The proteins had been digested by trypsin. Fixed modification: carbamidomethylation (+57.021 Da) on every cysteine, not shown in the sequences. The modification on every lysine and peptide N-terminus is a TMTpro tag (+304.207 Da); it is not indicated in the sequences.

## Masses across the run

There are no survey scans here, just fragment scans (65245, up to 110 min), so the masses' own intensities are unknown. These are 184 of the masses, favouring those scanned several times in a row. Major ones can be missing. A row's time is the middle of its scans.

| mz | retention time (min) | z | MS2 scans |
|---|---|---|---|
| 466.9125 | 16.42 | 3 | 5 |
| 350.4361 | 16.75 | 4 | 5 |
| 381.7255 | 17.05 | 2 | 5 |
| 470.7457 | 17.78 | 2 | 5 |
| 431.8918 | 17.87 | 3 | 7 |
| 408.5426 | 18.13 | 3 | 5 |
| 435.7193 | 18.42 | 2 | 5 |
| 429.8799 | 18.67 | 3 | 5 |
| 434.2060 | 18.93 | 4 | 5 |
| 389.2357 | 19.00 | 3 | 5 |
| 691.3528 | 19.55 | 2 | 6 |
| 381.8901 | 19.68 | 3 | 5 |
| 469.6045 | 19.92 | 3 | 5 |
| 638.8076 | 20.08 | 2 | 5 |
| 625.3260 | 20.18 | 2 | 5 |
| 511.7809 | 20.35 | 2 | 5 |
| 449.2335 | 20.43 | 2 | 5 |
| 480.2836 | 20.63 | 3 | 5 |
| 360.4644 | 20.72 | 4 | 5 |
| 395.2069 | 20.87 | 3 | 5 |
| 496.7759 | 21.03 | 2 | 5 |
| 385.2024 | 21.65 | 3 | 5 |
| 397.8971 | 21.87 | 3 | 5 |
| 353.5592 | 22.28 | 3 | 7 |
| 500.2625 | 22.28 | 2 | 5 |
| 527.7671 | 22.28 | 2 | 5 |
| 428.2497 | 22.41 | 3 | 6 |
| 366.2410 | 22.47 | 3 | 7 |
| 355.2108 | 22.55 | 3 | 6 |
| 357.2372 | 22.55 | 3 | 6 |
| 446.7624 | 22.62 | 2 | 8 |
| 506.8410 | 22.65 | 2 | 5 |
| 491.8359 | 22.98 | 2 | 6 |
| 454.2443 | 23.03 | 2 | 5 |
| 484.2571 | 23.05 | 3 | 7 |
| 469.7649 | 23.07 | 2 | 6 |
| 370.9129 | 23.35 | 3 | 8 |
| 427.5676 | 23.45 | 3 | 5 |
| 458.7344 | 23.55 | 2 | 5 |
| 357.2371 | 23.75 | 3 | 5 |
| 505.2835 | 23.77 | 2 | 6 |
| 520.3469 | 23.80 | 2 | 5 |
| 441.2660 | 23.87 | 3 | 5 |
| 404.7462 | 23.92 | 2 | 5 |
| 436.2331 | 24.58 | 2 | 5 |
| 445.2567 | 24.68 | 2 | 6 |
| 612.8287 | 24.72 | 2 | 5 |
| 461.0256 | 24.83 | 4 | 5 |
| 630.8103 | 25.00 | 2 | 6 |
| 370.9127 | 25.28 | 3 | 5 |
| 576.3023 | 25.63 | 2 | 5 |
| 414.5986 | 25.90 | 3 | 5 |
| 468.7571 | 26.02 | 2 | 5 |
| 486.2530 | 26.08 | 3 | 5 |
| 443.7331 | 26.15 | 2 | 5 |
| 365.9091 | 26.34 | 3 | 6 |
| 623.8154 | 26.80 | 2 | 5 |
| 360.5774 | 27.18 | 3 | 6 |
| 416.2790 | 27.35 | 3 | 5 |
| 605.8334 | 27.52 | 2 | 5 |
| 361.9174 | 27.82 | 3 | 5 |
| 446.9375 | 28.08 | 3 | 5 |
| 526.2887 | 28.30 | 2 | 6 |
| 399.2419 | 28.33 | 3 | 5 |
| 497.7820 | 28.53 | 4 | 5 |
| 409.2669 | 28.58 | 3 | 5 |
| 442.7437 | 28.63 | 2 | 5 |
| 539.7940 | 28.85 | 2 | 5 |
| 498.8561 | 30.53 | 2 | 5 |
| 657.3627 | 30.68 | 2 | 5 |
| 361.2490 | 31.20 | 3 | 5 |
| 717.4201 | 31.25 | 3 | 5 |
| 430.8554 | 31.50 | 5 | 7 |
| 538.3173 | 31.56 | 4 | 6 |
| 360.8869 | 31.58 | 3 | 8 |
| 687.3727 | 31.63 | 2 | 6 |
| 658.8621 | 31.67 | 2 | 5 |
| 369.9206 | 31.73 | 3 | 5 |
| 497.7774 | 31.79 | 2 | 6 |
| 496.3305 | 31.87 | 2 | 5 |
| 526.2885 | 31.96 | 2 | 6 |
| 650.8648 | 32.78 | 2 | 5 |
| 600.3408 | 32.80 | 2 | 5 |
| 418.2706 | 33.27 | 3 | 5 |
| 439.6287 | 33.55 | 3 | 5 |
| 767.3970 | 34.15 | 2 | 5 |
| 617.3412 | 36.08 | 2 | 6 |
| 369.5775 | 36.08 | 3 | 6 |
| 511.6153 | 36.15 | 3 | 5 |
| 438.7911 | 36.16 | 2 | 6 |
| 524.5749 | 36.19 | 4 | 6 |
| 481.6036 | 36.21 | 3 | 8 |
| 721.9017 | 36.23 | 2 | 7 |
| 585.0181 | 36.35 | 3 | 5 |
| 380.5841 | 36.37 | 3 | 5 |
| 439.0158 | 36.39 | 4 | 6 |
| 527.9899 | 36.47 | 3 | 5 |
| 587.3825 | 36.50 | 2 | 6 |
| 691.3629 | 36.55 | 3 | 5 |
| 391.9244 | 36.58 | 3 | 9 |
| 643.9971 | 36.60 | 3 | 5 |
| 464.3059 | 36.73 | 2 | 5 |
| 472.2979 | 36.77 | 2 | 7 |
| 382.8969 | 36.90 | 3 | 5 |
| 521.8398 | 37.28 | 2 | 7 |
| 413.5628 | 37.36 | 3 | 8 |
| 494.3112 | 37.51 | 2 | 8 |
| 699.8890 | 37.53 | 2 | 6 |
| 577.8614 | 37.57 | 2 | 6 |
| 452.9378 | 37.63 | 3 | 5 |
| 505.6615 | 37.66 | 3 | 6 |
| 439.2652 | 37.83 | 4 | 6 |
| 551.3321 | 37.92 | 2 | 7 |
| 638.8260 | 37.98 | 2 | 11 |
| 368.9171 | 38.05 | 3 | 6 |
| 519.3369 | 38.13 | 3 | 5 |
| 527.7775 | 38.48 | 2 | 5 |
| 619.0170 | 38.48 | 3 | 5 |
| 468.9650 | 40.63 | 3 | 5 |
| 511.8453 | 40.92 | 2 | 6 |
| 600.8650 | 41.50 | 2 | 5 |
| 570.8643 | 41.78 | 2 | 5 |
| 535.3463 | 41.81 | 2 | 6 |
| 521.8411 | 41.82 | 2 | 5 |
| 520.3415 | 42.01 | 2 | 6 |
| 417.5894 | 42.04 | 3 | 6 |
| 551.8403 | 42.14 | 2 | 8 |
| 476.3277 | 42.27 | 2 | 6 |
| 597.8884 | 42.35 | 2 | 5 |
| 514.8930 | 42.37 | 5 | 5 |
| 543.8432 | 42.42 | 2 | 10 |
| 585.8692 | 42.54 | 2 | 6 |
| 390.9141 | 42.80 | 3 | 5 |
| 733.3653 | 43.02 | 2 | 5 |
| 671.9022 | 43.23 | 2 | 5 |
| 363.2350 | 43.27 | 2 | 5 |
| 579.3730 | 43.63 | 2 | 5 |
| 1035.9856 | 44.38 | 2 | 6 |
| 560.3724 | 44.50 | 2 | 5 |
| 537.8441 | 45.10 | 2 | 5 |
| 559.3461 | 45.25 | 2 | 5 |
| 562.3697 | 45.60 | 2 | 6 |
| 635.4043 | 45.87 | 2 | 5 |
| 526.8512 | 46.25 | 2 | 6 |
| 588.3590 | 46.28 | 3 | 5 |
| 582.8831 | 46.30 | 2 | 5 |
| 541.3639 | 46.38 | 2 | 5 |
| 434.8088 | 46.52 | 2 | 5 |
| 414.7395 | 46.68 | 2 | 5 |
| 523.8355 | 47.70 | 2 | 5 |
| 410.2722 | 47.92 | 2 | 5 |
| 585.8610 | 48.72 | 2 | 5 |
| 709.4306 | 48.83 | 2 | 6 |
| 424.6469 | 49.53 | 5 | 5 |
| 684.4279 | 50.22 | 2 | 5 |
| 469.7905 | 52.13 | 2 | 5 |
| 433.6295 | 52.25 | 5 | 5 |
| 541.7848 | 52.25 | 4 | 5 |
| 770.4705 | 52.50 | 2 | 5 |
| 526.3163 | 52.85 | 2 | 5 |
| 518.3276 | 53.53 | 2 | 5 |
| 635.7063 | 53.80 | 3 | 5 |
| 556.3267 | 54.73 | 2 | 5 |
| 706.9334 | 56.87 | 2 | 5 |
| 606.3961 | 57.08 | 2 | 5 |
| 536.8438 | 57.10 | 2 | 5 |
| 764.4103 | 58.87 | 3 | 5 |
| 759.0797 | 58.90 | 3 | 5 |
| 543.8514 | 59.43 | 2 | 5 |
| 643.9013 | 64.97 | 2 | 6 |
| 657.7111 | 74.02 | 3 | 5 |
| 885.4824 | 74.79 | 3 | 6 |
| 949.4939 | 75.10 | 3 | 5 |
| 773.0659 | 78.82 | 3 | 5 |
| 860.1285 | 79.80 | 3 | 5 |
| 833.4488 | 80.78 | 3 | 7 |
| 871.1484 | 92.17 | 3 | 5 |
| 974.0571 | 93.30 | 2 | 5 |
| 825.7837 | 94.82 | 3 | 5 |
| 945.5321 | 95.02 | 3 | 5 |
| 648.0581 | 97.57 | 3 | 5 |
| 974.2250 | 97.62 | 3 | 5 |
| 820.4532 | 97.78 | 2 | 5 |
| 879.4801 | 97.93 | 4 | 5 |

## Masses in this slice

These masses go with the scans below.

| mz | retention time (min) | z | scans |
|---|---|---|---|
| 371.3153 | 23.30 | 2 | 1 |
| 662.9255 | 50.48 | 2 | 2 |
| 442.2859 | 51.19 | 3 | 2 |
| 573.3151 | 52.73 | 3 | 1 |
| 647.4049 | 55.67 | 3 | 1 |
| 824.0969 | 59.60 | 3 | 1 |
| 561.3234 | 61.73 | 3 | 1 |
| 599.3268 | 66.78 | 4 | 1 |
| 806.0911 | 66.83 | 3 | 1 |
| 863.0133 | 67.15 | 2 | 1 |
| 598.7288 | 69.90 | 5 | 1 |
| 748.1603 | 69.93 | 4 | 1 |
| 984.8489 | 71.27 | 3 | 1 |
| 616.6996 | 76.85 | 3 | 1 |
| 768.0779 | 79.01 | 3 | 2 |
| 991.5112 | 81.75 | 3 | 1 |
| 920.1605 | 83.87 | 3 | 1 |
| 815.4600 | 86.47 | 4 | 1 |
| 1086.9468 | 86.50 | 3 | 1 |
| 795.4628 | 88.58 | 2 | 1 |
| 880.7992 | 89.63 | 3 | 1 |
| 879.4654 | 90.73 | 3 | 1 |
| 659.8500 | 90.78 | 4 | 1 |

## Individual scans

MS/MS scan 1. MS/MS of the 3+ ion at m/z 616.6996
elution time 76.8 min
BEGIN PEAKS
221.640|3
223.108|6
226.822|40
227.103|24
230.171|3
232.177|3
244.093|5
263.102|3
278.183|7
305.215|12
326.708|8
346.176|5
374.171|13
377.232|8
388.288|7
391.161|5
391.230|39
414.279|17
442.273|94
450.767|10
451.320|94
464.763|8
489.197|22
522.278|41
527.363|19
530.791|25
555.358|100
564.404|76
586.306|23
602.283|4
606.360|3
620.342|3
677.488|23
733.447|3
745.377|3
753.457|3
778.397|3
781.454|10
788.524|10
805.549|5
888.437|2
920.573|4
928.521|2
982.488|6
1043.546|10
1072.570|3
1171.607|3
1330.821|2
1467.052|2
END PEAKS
Assignment: HLPEFDQLIK [99%]
Explained peaks: 451.320 is y1 +K, 564.404 is y2 +I, 677.488 is y3 +L, 805.549 is y4 +Q, 920.573 is y5 +D, 442.273 is b1 +H, 221.640 is b1 2+, 555.358 is b2 +L, 278.183 is b2 2+, 326.708 is b3 2+ +P, 781.454 is b4 +E, 391.230 is b4 2+, 928.521 is b5 +F, 464.763 is b5 2+, 1043.546 is b6 +D, 522.278 is b6 2+, 1171.607 is b7 +Q, 586.306 is b7 2+, 788.524 is y4-NH3, 414.279 is a1, 527.363 is a2, 753.457 is a4, 227.103 is int. PE, 244.093 is int. DQ, 263.102 is int. FD, 374.171 is int. PEF, 391.161 is int. FDQ, 489.197 is int. PEFD, 305.215 is intact tag

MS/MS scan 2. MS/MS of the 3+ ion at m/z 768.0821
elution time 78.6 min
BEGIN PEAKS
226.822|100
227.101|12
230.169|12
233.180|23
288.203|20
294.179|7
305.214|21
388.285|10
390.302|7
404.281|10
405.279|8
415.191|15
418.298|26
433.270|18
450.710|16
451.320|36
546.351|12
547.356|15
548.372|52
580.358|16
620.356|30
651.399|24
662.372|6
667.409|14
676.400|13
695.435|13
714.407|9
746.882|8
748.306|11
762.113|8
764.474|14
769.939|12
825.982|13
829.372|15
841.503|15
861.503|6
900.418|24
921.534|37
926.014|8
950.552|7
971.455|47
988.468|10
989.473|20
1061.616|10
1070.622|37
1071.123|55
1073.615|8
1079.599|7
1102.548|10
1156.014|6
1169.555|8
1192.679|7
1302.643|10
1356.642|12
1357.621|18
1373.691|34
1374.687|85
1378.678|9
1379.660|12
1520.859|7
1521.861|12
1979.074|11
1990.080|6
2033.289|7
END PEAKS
Assignment: SCYGGAAPTLVPEFPK [99%]
Explained peaks: 451.320 is y1 +K, 548.372 is y2 +P, 695.435 is y3 +F, 921.534 is y5 +PE, 900.418 is b6, 971.455 is b7 +A, 1169.555 is b9 +PT, 305.214 is intact tag

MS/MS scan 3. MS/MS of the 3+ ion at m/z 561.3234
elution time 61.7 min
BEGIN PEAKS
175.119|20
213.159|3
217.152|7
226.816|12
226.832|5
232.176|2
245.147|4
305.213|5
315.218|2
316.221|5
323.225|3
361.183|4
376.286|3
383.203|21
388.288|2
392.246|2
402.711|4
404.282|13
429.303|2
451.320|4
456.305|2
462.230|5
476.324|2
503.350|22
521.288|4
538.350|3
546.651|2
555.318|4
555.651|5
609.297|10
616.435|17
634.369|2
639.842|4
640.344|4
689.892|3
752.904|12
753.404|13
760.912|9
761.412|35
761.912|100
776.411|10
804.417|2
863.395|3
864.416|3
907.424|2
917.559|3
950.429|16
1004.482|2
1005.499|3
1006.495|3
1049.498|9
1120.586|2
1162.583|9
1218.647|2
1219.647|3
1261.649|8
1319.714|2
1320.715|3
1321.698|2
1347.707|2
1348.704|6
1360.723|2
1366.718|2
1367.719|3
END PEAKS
Assignment: VVLVSDRFTGER [99%]
Explained peaks: 175.119 is y1 +R, 361.183 is y3 +GE, 462.230 is y4 +T, 609.297 is y5 +F, 383.203 is y6 2+ +R, 639.842 is y11 2+, 404.282 is b1 +V, 503.350 is b2 +V, 616.435 is b3 +L, 917.559 is b6 +VSD, 863.395 is y7-NH3, 950.429 is y8-NH3, 1049.498 is y9-NH3, 1162.583 is y10-NH3, 1261.649 is y11-NH3, 376.286 is a1, 555.318 is parent-H2O 3+, 555.651 is parent-NH3 3+, 305.213 is intact tag, 640.344 is y11 2+ isotope

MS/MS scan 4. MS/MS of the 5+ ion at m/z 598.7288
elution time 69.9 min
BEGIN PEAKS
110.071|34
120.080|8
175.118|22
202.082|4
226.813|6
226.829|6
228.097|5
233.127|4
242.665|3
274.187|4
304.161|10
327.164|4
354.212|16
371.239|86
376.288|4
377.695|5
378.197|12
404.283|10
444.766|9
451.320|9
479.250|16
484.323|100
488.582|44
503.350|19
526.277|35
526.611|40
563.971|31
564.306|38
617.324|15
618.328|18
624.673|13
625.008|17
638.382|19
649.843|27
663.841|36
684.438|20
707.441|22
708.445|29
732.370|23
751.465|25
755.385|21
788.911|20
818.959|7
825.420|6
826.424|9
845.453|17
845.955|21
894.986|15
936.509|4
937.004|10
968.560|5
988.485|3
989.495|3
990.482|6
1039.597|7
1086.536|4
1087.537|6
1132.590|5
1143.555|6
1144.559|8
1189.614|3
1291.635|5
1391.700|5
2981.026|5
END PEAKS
Assignment: YGLIHEDGHHLLVTSGTGNSILPVR [99%]
Explained peaks: 175.118 is y1 +R, 274.187 is y2 +V, 371.239 is y3 +P, 484.323 is y4 +L, 242.665 is y4 2+, 684.438 is y6 +SI, 638.382 is b3 +YGL, 751.465 is b4 +I, 444.766 is b5 2+ +H, 1132.590 is b7 +ED, 1189.614 is b8 +G, 663.841 is b9 2+ +H, 732.370 is b10 2+ +H, 488.582 is b10 3+, 788.911 is b11 2+ +L, 526.277 is b11 3+, 845.453 is b12 2+ +L, 563.971 is b12 3+, 894.986 is b13 2+ +V, 354.212 is y3-NH3, 936.509 is b14-H2O 2+, 202.082 is int. NS, 110.071 is imm H, 526.611 is b11 3+ isotope, 564.306 is b12 3+ isotope, 845.955 is b12 2+ isotope
Likely co-fragmented peptide: VVFGPYAHALEER (3+), giving 304.161 is y2, 503.350 is b2, 617.324 is y5, 707.441 is b4, 825.420 is y7, 988.485 is y8

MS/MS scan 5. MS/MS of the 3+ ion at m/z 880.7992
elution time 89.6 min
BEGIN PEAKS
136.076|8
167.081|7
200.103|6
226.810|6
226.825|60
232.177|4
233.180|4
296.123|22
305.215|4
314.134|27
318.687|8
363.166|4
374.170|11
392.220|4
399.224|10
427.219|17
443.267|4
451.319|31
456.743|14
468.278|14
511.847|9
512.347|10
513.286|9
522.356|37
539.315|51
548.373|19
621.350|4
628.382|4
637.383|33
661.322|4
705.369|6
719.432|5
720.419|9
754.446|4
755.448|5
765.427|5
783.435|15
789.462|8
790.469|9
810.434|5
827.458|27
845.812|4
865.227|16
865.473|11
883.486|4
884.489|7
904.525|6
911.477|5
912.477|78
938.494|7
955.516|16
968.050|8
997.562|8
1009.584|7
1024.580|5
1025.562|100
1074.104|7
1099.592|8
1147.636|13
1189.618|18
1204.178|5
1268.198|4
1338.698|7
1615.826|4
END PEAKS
Assignment: YAPFEIPSEIYAQW[Trp->Kynurenin]DAK [90%]
Explained peaks: 451.319 is y1 +K, 522.356 is y2 +A, 637.383 is y3 +D, 827.458 is y4 +W[Trp->Kynurenin], 955.516 is y5 +Q, 1189.618 is y7 +YA, 1615.826 is y11, 468.278 is b1 +Y, 539.315 is b2 +A, 783.435 is b4 +PF, 912.477 is b5 +E, 1025.562 is b6 +I, 1338.698 is b9 +PSE, 810.434 is y4-NH3, 938.494 is y5-NH3, 765.427 is b4-H2O, 997.562 is a6, 200.103 is int. AQ, 296.123 is int. PSE-H2O, 314.134 is int. PSE, 363.166 is int. YAQ, 374.170 is int. PFE, 427.219 is int. EIPS, 661.322 is int. PSEIYA, 136.076 is imm Y, 305.215 is intact tag

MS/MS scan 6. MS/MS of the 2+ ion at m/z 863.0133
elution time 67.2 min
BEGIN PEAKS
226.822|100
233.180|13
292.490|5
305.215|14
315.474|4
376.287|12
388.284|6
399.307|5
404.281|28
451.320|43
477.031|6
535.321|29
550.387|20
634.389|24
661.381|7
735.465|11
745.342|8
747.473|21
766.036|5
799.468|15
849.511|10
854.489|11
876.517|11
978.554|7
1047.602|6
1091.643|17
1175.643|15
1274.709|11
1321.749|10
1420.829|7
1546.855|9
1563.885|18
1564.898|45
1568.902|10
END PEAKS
Assignment: VMVLENGQVK [99%]
Explained peaks: 451.320 is y1 +K, 550.387 is y2 +V, 735.465 is y4 +GQ, 849.511 is y5 +N, 978.554 is y6 +E, 1091.643 is y7 +L, 1321.749 is y9 +MV, 661.381 is y9 2+, 404.281 is b1 +V, 535.321 is b2 +M, 634.389 is b3 +V, 747.473 is b4 +L, 876.517 is b5 +E, 1175.643 is b8 +NGQ, 1274.709 is b9 +V, 376.287 is a1, 854.489 is parent-NH3 2+, 305.215 is intact tag

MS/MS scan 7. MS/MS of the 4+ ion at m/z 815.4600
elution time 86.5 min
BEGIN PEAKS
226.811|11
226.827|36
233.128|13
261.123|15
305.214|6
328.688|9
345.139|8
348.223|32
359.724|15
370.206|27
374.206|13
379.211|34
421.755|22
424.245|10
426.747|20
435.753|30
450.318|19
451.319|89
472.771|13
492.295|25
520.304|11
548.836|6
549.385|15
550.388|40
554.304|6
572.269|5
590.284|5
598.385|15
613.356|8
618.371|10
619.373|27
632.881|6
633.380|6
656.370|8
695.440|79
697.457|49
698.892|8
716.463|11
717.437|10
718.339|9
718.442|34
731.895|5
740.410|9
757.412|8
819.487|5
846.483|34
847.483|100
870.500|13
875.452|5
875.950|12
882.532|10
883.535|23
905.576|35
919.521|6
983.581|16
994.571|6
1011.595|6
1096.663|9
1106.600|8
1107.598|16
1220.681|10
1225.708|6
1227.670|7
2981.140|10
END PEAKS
Assignment: HVDTILLENGTLNLTDQTAPLPFK [99%]
Explained peaks: 451.319 is y1 +K, 598.385 is y2 +F, 695.440 is y3 +P, 348.223 is y3 2+, 905.576 is y5 +PL, 656.370 is b3 +HVD, 328.688 is b3 2+, 757.412 is b4 +T, 379.211 is b4 2+, 870.500 is b5 +I, 435.753 is b5 2+, 983.581 is b6 +L, 492.295 is b6 2+, 1096.663 is b7 +L, 548.836 is b7 2+, 1225.708 is b8 +E, 613.356 is b8 2+, 698.892 is b10 2+ +NG, 919.521 is b14 2+, 370.206 is b4-H2O 2+, 426.747 is b5-H2O 2+, 740.410 is b11-H2O 2+, 345.139 is int. TDQ, 305.214 is intact tag
Likely co-fragmented peptide: SGAVVEPYLSEQWFVK (3+), giving 520.304 is b3, 550.388 is y2, 619.373 is b4, 697.457 is y3, 718.442 is b5, 847.483 is b6, 883.535 is y4, 1011.595 is y5, 1107.598 is b8, 1220.681 is b9, 1227.670 is y7

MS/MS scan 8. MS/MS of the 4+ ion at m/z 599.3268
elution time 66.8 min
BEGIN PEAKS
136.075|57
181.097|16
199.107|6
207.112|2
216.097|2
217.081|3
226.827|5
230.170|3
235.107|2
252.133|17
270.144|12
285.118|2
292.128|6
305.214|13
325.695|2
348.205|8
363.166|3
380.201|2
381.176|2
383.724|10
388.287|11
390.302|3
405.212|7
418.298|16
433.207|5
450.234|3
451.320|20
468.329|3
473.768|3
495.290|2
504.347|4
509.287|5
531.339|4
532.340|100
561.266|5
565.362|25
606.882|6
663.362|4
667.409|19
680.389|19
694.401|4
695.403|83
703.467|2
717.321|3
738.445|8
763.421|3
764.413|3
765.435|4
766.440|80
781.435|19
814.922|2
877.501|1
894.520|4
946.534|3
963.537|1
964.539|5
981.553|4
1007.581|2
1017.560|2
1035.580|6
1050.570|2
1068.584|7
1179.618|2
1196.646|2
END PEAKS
Assignment: LNYAPTAYQSSLTDNK [99%]
Explained peaks: 451.320 is y1 +K, 565.362 is y2 +N, 680.389 is y3 +D, 781.435 is y4 +T, 894.520 is y5 +L, 981.553 is y6 +S, 1068.584 is y7 +S, 1196.646 is y8 +Q, 814.922 is y12 2+, 418.298 is b1 +L, 532.340 is b2 +N, 695.403 is b3 +Y, 766.440 is b4 +A, 964.539 is b6 +PT, 1035.580 is b7 +A, 663.362 is y3-NH3, 763.421 is y4-H2O, 764.413 is y4-NH3, 877.501 is y5-NH3, 963.537 is y6-H2O, 1050.570 is y7-H2O, 1179.618 is y8-NH3, 946.534 is b6-H2O, 1017.560 is b7-H2O, 390.302 is a1, 504.347 is a2, 667.409 is a3, 738.445 is a4, 1007.581 is a7, 181.097 is int. PT-H2O, 199.107 is int. PT, 207.112 is int. YA-CO, 216.097 is int. QS, 217.081 is int. TD, 235.107 is int. YA, 252.133 is int. APT-H2O, 270.144 is int. APT, 292.128 is int. YQ, 363.166 is int. AYQ, 433.207 is int. YAPT, 561.266 is int. PTAYQ, 136.075 is imm Y, 305.214 is intact tag

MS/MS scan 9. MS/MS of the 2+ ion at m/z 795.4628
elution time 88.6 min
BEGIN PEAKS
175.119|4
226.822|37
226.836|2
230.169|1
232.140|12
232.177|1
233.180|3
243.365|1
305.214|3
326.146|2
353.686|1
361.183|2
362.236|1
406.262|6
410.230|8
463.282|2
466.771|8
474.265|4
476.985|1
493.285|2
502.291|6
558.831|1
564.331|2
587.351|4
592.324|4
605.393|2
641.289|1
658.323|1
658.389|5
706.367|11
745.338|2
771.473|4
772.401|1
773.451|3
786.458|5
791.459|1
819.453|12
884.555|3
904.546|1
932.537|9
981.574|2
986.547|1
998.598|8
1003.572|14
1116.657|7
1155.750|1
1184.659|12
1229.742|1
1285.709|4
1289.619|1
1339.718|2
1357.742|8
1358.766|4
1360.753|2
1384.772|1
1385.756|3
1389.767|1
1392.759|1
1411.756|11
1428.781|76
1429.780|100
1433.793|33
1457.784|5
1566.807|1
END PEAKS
Assignment: TGENLLALLEGR [99%]
Explained peaks: 175.119 is y1 +R, 232.140 is y2 +G, 361.183 is y3 +E, 474.265 is y4 +L, 587.351 is y5 +L, 658.389 is y6 +A, 771.473 is y7 +L, 884.555 is y8 +L, 998.598 is y9 +N, 1184.659 is y11 +GE, 406.262 is b1 +T, 463.282 is b2 +G, 592.324 is b3 +E, 706.367 is b4 +N, 819.453 is b5 +L, 932.537 is b6 +L, 1003.572 is b7 +A, 1116.657 is b8 +L, 1229.742 is b9 +L, 981.574 is y9-NH3, 986.547 is b7-NH3, 791.459 is a5, 904.546 is a6, 786.458 is parent-H2O 2+, 305.214 is intact tag

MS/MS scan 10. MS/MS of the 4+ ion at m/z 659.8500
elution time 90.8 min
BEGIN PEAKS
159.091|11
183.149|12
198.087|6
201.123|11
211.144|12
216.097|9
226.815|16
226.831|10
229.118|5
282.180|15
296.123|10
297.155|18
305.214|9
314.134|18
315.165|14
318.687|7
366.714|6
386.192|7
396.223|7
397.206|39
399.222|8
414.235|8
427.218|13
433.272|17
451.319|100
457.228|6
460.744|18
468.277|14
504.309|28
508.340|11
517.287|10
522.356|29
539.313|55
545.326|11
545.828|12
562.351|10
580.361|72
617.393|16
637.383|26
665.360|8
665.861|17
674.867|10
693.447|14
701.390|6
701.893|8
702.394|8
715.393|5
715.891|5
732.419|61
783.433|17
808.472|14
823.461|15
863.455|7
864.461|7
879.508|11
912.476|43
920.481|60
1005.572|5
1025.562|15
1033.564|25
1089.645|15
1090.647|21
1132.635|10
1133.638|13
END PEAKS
Relative to scan 5, this peptide measures about 4.00 Da lighter. Shared peaks include that scan's b1, b2, b4, b5, b6, y1, y2 and y3. Moved by the same mass: that scan's y4 to 823.461.
Assignment: YAPFEIPSEIYAQWDAK [99%]
Explained peaks: 451.319 is y1 +K, 522.356 is y2 +A, 637.383 is y3 +D, 823.461 is y4 +W, 468.277 is b1 +Y, 539.313 is b2 +A, 783.433 is b4 +PF, 912.476 is b5 +E, 1025.562 is b6 +I, 296.123 is int. PSE-H2O, 314.134 is int. PSE, 427.218 is int. EIPS, 159.091 is imm W, 305.214 is intact tag

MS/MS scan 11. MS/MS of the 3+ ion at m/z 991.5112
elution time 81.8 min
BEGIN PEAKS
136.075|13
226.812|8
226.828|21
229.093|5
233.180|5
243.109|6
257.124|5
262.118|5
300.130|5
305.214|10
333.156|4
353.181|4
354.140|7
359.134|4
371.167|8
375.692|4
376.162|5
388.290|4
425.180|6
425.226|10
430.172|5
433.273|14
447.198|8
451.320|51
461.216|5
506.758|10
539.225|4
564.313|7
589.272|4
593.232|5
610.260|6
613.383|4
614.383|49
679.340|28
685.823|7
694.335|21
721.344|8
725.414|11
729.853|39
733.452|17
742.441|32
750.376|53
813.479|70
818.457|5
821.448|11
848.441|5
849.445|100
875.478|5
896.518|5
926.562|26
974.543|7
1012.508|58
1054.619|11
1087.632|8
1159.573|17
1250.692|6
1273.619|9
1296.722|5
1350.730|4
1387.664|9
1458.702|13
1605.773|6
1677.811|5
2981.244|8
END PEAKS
Assignment: QMDAVYFNNAFANQQIAQYK [99%]
Explained peaks: 451.320 is y1 +K, 614.383 is y2 +Y, 742.441 is y3 +Q, 813.479 is y4 +A, 926.562 is y5 +I, 1054.619 is y6 +Q, 1296.722 is y8 +NQ, 433.273 is b1 +Q, 564.313 is b2 +M, 679.340 is b3 +D, 750.376 is b4 +A, 849.445 is b5 +V, 1012.508 is b6 +Y, 1159.573 is b7 +F, 1273.619 is b8 +N, 1387.664 is b9 +N, 1458.702 is b10 +A, 1605.773 is b11 +F, 725.414 is y3-NH3, 1350.730 is y9-NH3, 821.448 is a5, 229.093 is int. NN, 243.109 is int. NQ, 257.124 is int. QQ, 262.118 is int. FN, 300.130 is int. NNA, 333.156 is int. NAF, 371.167 is int. NQQ, 376.162 is int. FNN, 425.180 is int. YFN, 447.198 is int. FNNA, 461.216 is int. FANQ, 539.225 is int. YFNN, 136.075 is imm Y, 305.214 is intact tag

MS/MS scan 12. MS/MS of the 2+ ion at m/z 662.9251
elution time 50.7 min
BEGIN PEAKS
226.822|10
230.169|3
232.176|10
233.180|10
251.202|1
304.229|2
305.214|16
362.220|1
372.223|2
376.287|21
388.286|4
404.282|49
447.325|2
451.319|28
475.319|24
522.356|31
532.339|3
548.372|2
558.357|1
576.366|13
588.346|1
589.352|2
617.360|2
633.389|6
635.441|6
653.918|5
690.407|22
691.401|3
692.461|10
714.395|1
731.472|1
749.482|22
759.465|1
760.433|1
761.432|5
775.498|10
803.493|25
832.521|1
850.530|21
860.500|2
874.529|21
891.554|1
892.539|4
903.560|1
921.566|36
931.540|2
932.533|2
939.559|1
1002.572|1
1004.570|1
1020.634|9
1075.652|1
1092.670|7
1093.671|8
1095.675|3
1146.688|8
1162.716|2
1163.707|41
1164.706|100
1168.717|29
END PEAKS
Assignment: VATGGIAK [99%]
Explained peaks: 451.319 is y1 +K, 522.356 is y2 +A, 635.441 is y3 +I, 692.461 is y4 +G, 749.482 is y5 +G, 850.530 is y6 +T, 921.566 is y7 +A, 404.282 is b1 +V, 475.319 is b2 +A, 576.366 is b3 +T, 633.389 is b4 +G, 690.407 is b5 +G, 803.493 is b6 +I, 874.529 is b7 +A, 832.521 is y6-H2O, 903.560 is y7-H2O, 558.357 is b3-H2O, 376.287 is a1, 447.325 is a2, 548.372 is a3, 775.498 is a6, 653.918 is parent-H2O 2+, 305.214 is intact tag

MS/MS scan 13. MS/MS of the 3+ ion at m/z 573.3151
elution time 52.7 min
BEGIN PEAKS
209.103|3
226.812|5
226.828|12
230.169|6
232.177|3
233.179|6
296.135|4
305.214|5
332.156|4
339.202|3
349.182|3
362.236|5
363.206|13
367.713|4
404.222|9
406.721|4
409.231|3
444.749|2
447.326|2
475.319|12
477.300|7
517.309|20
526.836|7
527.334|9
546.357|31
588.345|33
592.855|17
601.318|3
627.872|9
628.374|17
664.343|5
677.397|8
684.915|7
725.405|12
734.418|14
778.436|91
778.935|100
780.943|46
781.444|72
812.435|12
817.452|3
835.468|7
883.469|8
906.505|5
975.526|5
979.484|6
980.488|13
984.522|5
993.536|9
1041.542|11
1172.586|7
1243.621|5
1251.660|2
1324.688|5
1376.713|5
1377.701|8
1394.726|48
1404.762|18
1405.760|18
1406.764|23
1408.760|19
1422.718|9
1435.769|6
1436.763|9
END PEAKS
Assignment: GLAMGTASHALGTAR [99%]
Explained peaks: 404.222 is y4, 517.309 is y5 +L, 588.345 is y6 +A, 725.405 is y7 +H, 363.206 is y7 2+, 812.435 is y8 +S, 406.721 is y8 2+, 883.469 is y9 +A, 984.522 is y10 +T, 1041.542 is y11 +G, 1172.586 is y12 +M, 1243.621 is y13 +A, 362.236 is b1 +G, 475.319 is b2 +L, 546.357 is b3 +A, 677.397 is b4 +M, 734.418 is b5 +G, 835.468 is b6 +T, 906.505 is b7 +A, 993.536 is b8 +S, 601.318 is b10 2+ +HA, 817.452 is b6-H2O, 975.526 is b8-H2O, 447.326 is a2, 296.135 is int. ASH, 305.214 is intact tag

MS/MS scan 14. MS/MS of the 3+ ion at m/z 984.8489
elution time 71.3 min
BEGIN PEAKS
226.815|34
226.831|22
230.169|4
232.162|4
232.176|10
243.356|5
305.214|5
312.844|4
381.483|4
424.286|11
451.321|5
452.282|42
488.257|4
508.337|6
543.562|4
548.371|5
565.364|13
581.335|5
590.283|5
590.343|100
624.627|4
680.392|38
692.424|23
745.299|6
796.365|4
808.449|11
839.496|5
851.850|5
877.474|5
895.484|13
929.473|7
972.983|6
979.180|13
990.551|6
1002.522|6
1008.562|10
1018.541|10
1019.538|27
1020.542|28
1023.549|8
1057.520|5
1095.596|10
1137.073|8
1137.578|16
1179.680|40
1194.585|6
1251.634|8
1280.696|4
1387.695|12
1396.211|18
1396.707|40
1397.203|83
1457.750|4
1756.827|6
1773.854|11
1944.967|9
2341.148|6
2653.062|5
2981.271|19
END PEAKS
Assignment: FIDQSISANTNYDPSRFPSGK [99%]
Explained peaks: 451.321 is y1 +K, 508.337 is y2 +G, 692.424 is y4 +PS, 839.496 is y5 +F, 1179.680 is y8 +PSR, 590.343 is y8 2+, 1457.750 is y10 +YD, 929.473 is y14 2+, 1944.967 is y15 +S, 972.983 is y15 2+, 1137.073 is y18 2+ +QSI, 1194.585 is y19 2+ +D, 452.282 is b1 +F, 565.364 is b2 +I, 680.392 is b3 +D, 808.449 is b4 +Q, 895.484 is b5 +S, 1008.562 is b6 +I, 1095.596 is b7 +S, 1773.854 is b13, 1057.520 is b16 2+ +PSR, 581.335 is y8-H2O 2+, 877.474 is b5-H2O, 990.551 is b6-H2O, 1756.827 is b13-NH3, 2341.148 is b18-NH3, 424.286 is a1, 979.180 is parent-NH3 3+, 488.257 is int. PSRF, 305.214 is intact tag, 1137.578 is y18 2+ isotope

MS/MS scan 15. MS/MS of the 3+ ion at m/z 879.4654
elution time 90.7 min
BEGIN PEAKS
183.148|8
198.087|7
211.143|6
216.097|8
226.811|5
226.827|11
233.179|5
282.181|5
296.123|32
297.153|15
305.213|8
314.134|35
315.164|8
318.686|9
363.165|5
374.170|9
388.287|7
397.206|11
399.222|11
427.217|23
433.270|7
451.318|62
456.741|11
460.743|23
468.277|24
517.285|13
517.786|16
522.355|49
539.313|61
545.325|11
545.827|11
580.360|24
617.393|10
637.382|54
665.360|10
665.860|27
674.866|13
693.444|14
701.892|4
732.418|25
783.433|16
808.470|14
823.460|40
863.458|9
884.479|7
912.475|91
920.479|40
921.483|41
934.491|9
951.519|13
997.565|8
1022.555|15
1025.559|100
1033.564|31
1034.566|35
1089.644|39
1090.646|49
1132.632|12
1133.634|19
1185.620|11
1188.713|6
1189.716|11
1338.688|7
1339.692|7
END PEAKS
Same neutral mass as scan 10, at another charge and at about the same time. Shared peaks include scan 10's b2, b4, b5, b6, y1, y2, y3 and y4.
Assignment: YAPFEIPSEIYAQWDAK [99%]
Explained peaks: 451.318 is y1 +K, 522.355 is y2 +A, 637.382 is y3 +D, 823.460 is y4 +W, 951.519 is y5 +Q, 1022.555 is y6 +A, 1185.620 is y7 +Y, 468.277 is b1 +Y, 539.313 is b2 +A, 783.433 is b4 +PF, 912.475 is b5 +E, 1025.559 is b6 +I, 1338.688 is b9 +PSE, 934.491 is y5-NH3, 884.479 is a5, 997.565 is a6, 183.148 is int. IP-CO, 211.143 is int. IP, 296.123 is int. PSE-H2O, 314.134 is int. PSE, 363.165 is int. YAQ, 374.170 is int. PFE, 427.217 is int. EIPS, 305.213 is intact tag, 1339.692 is b9 isotope

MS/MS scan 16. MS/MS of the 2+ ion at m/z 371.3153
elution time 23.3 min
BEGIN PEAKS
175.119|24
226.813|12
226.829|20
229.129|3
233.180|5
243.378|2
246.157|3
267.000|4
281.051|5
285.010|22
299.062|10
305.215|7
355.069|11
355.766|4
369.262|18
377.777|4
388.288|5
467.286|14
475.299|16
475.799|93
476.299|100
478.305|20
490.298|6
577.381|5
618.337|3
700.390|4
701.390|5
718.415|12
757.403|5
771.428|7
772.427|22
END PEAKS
Assignment: none found

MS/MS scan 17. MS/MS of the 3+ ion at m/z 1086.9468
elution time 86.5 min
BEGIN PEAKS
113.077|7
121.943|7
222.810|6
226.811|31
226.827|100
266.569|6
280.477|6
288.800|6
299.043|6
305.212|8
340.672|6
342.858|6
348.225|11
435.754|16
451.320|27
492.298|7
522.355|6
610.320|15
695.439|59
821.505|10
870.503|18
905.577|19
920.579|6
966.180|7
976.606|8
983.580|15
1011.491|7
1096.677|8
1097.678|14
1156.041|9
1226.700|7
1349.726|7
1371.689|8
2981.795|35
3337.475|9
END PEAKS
The same neutral mass as scan 7, at another charge and at about the same time. Recurring here: scan 7's b5 2+, b6, b6 2+, b7, y1, y3, y3 2+ and y5.
Assignment: HVDTILLENGTLNLTDQTAPLPFK [90%]
Explained peaks: 451.320 is y1 +K, 695.439 is y3 +PF, 348.225 is y3 2+, 905.577 is y5 +PL, 976.606 is y6 +A, 870.503 is b5, 435.754 is b5 2+, 983.580 is b6 +L, 492.298 is b6 2+, 1096.677 is b7 +L, 305.212 is intact tag

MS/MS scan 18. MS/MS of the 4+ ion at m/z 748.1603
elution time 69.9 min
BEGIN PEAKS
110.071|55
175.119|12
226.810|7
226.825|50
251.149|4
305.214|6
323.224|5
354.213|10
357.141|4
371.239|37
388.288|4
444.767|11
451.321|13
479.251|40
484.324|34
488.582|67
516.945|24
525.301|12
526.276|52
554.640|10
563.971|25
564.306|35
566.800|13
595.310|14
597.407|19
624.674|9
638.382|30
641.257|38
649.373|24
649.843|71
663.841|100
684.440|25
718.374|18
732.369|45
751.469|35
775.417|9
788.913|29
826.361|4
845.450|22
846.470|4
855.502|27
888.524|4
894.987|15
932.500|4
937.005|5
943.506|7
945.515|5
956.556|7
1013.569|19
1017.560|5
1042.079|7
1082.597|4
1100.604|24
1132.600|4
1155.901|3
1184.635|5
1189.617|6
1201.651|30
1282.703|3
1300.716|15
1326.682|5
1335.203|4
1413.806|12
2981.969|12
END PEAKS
The same neutral mass as scan 4, at another charge and at about the same time. Recurring here: scan 4's b11 3+, b12 2+, b12 3+, b13 2+, y1, y3, y4 and y6.
Assignment: YGLIHEDGHHLLVTSGTGNSILPVR [99%]
Explained peaks: 175.119 is y1 +R, 371.239 is y3 +PV, 484.324 is y4 +L, 597.407 is y5 +I, 684.440 is y6 +S, 855.502 is y8 +GN, 956.556 is y9 +T, 1013.569 is y10 +G, 1100.604 is y11 +S, 1201.651 is y12 +T, 1300.716 is y13 +V, 1413.806 is y14 +L, 525.301 is b2 +YG, 638.382 is b3 +L, 751.469 is b4 +I, 888.524 is b5 +H, 444.767 is b5 2+, 1017.560 is b6 +E, 1132.600 is b7 +D, 566.800 is b7 2+, 1189.617 is b8 +G, 595.310 is b8 2+, 1326.682 is b9 +H, 663.841 is b9 2+, 732.369 is b10 2+ +H, 488.582 is b10 3+, 788.913 is b11 2+ +L, 526.276 is b11 3+, 845.450 is b12 2+ +L, 563.971 is b12 3+, 894.987 is b13 2+ +V, 945.515 is b14 2+ +T, 354.213 is y3-NH3, 1082.597 is y11-H2O, 1184.635 is y12-NH3, 1282.703 is y13-H2O, 251.149 is int. IH, 110.071 is imm H, 305.214 is intact tag, 564.306 is b12 3+ isotope

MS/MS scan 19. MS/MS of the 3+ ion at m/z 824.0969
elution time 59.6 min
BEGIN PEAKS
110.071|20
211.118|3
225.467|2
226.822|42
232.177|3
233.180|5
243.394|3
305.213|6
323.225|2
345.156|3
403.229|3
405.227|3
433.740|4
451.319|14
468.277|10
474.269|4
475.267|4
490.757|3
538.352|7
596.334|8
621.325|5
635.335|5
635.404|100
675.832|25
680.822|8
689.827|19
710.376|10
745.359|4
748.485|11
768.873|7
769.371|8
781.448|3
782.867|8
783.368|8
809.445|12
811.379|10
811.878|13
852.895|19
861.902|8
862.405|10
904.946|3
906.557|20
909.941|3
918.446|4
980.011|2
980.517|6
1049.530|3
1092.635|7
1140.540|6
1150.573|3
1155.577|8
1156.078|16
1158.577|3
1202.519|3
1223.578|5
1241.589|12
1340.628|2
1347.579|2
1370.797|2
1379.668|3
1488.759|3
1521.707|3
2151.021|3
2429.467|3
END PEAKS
Assignment: YQNVGGGCTHWGTIPSK [99%]
Explained peaks: 451.319 is y1 +K, 538.352 is y2 +S, 635.404 is y3 +P, 748.485 is y4 +I, 906.557 is y6 +GT, 1092.635 is y7 +W, 468.277 is b1 +Y, 596.334 is b2 +Q, 710.376 is b3 +N, 809.445 is b4 +V, 980.517 is b7 +GGG, 1140.540 is b8 +C, 1241.589 is b9 +T, 689.827 is b10 2+ +H, 782.867 is b11 2+ +W, 811.379 is b12 2+ +G, 861.902 is b13 2+ +T, 918.446 is b14 2+ +I, 1223.578 is b9-H2O, 680.822 is b10-H2O 2+, 852.895 is b13-H2O 2+, 781.448 is a4, 345.156 is int. WGT, 110.071 is imm H, 305.213 is intact tag, 783.368 is b11 2+ isotope, 811.878 is b12 2+ isotope, 862.405 is b13 2+ isotope

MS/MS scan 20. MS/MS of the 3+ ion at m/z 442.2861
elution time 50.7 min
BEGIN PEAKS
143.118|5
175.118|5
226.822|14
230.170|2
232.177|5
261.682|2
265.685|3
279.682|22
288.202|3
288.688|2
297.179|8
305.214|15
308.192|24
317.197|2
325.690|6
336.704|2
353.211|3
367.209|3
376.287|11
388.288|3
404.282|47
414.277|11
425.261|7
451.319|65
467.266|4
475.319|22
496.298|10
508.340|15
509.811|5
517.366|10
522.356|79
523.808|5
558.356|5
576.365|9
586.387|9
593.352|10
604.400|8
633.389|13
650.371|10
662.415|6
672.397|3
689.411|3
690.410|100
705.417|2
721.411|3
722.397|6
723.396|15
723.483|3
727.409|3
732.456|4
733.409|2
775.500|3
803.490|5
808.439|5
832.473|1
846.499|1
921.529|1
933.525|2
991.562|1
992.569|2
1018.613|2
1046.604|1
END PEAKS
The same neutral mass as scan 12, in a different charge state and at about the same time. Recurring here: scan 12's b1, b2, b3, b4, b5, b6, y1 and y2.
Assignment: VATGGIAK [99%]
Explained peaks: 451.319 is y1 +K, 522.356 is y2 +A, 261.682 is y2 2+, 404.282 is b1 +V, 475.319 is b2 +A, 576.365 is b3 +T, 633.389 is b4 +G, 690.410 is b5 +G, 803.490 is b6 +I, 732.456 is y5-NH3, 558.356 is b3-H2O, 672.397 is b5-H2O, 376.287 is a1, 662.415 is a5, 775.500 is a6, 305.214 is intact tag
Likely co-fragmented peptide: VLSAGPAHLR (3+), giving 175.118 is y1, 288.202 is y2, 425.261 is y3, 496.298 is y4, 517.366 is b2, 593.352 is y5, 604.400 is b3, 650.371 is y6, 721.411 is y7, 808.439 is y8, 921.529 is y9

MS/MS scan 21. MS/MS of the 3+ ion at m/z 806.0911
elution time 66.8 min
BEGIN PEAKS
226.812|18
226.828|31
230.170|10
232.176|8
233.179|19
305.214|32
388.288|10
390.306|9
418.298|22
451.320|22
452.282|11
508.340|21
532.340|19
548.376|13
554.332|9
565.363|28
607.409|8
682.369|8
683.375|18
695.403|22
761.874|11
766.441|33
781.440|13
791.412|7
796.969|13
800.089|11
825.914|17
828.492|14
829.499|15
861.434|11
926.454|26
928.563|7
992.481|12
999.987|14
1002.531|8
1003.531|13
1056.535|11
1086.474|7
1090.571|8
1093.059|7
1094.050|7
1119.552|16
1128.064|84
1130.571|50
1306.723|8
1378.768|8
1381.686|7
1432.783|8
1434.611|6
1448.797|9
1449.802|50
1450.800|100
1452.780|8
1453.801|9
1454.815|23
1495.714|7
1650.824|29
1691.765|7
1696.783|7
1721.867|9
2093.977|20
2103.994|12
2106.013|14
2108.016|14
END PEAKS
Compared with scan 8, the neutral mass is about 21.97 Da heavier. The peaks in common include scan 8's b1, b2, b3, b4, y1 and y2. Moved by the same mass, divided by the ion's charge: that scan's y6 to 1003.531, y7 to 1090.571, y12 2+ to 825.914.
Assignment: LNYAPTAYQSSLTDNK plus a sodium ion in place of a proton (+21.982 Da), site not determined [90%]
Explained peaks: 451.320 is y1 +K, 565.363 is y2 +N, 1003.531 is y6, 1090.571 is y7 +S, 1381.686 is y9 +YQ, 1650.824 is y12 +PTA, 825.914 is y12 2+, 1721.867 is y13 +A, 861.434 is y13 2+, 999.987 is y15 2+ +NY, 418.298 is b1 +L, 532.340 is b2 +N, 695.403 is b3 +Y, 766.441 is b4 +A, 390.306 is a1, 800.089 is parent-H2O 3+, 305.214 is intact tag

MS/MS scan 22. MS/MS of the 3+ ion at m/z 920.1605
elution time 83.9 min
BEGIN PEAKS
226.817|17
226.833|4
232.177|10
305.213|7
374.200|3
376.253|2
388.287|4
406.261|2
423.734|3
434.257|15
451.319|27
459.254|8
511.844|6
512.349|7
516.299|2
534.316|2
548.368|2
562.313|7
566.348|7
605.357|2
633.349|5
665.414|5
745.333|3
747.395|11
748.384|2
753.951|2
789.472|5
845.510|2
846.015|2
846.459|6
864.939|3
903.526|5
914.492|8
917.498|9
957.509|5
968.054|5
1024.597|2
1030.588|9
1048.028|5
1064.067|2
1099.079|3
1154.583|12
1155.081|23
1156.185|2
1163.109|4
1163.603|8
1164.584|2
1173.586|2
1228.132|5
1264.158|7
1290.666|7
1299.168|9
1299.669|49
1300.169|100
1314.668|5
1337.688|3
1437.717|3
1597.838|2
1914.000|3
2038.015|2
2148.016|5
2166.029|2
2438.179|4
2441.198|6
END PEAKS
Assignment: EQANVALMFLTGRDNEVDK [99%]
Explained peaks: 451.319 is y1 +K, 566.348 is y2 +D, 665.414 is y3 +V, 1337.688 is y9, 1597.838 is y11 +FL, 864.939 is y12 2+ +M, 1099.079 is y17 2+, 1163.109 is y18 2+ +Q, 434.257 is b1 +E, 562.313 is b2 +Q, 633.349 is b3 +A, 747.395 is b4 +N, 846.459 is b5 +V, 917.498 is b6 +A, 1030.588 is b7 +L, 1154.583 is b18 2+, 1290.666 is b9-H2O, 406.261 is a1, 534.316 is a2, 605.357 is a3, 914.492 is parent-NH3 3+, 305.213 is intact tag, 1155.081 is b18 2+ isotope, 1163.603 is y18 2+ isotope

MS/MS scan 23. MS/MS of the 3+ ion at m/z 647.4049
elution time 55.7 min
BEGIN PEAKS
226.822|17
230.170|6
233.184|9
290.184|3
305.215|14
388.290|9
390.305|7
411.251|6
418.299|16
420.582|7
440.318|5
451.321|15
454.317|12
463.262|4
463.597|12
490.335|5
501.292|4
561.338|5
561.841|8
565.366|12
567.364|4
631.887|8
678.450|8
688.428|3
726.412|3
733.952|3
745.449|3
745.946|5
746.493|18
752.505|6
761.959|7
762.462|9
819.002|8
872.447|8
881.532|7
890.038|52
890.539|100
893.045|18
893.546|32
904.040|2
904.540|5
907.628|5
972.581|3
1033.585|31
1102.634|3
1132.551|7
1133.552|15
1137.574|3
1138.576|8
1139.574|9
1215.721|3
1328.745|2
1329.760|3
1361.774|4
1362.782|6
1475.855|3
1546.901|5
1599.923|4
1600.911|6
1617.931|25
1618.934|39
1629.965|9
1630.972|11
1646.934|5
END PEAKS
Assignment: IGKPEELNK [99%]
Explained peaks: 451.321 is y1 +K, 565.366 is y2 +N, 678.450 is y3 +L, 1033.585 is y6 +PEE, 761.959 is y8 2+ +GK, 418.299 is b1 +I, 907.628 is b3 +GK, 454.317 is b3 2+, 567.364 is b5 2+ +PE, 631.887 is b6 2+ +E, 688.428 is b7 2+ +L, 745.449 is b8 2+ +N, 390.305 is a1, 305.215 is intact tag, 745.946 is b8 2+ isotope, 762.462 is y8 2+ isotope

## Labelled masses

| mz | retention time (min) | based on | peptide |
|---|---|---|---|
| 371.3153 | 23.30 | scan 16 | no label |
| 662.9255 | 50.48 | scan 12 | VATGGIAK |
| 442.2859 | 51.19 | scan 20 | VATGGIAK |
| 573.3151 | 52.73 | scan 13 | GLAMGTASHALGTAR |
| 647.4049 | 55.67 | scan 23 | IGKPEELNK |
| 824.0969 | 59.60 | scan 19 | YQNVGGGCTHWGTIPSK |
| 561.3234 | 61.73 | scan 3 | VVLVSDRFTGER |
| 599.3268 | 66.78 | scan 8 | LNYAPTAYQSSLTDNK |
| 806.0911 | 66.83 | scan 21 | LNYAPTAYQSSLTDNK with a sodium ion in place of a proton (+21.982 Da); the site is not settled |
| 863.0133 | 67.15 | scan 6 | VMVLENGQVK |
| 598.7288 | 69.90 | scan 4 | YGLIHEDGHHLLVTSGTGNSILPVR |
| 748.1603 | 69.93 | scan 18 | YGLIHEDGHHLLVTSGTGNSILPVR |
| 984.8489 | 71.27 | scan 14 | FIDQSISANTNYDPSRFPSGK |
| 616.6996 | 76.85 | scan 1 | HLPEFDQLIK |
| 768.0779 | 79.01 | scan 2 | SCYGGAAPTLVPEFPK |
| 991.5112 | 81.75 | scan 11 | QMDAVYFNNAFANQQIAQYK |
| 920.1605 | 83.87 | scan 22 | EQANVALMFLTGRDNEVDK |
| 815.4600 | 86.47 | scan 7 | HVDTILLENGTLNLTDQTAPLPFK |
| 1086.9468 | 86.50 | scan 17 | HVDTILLENGTLNLTDQTAPLPFK |
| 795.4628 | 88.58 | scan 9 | TGENLLALLEGR |
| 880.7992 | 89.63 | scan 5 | YAPFEIPSEIYAQW[Trp->Kynurenin]DAK |
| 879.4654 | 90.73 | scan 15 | YAPFEIPSEIYAQWDAK |
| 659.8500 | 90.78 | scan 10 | YAPFEIPSEIYAQWDAK |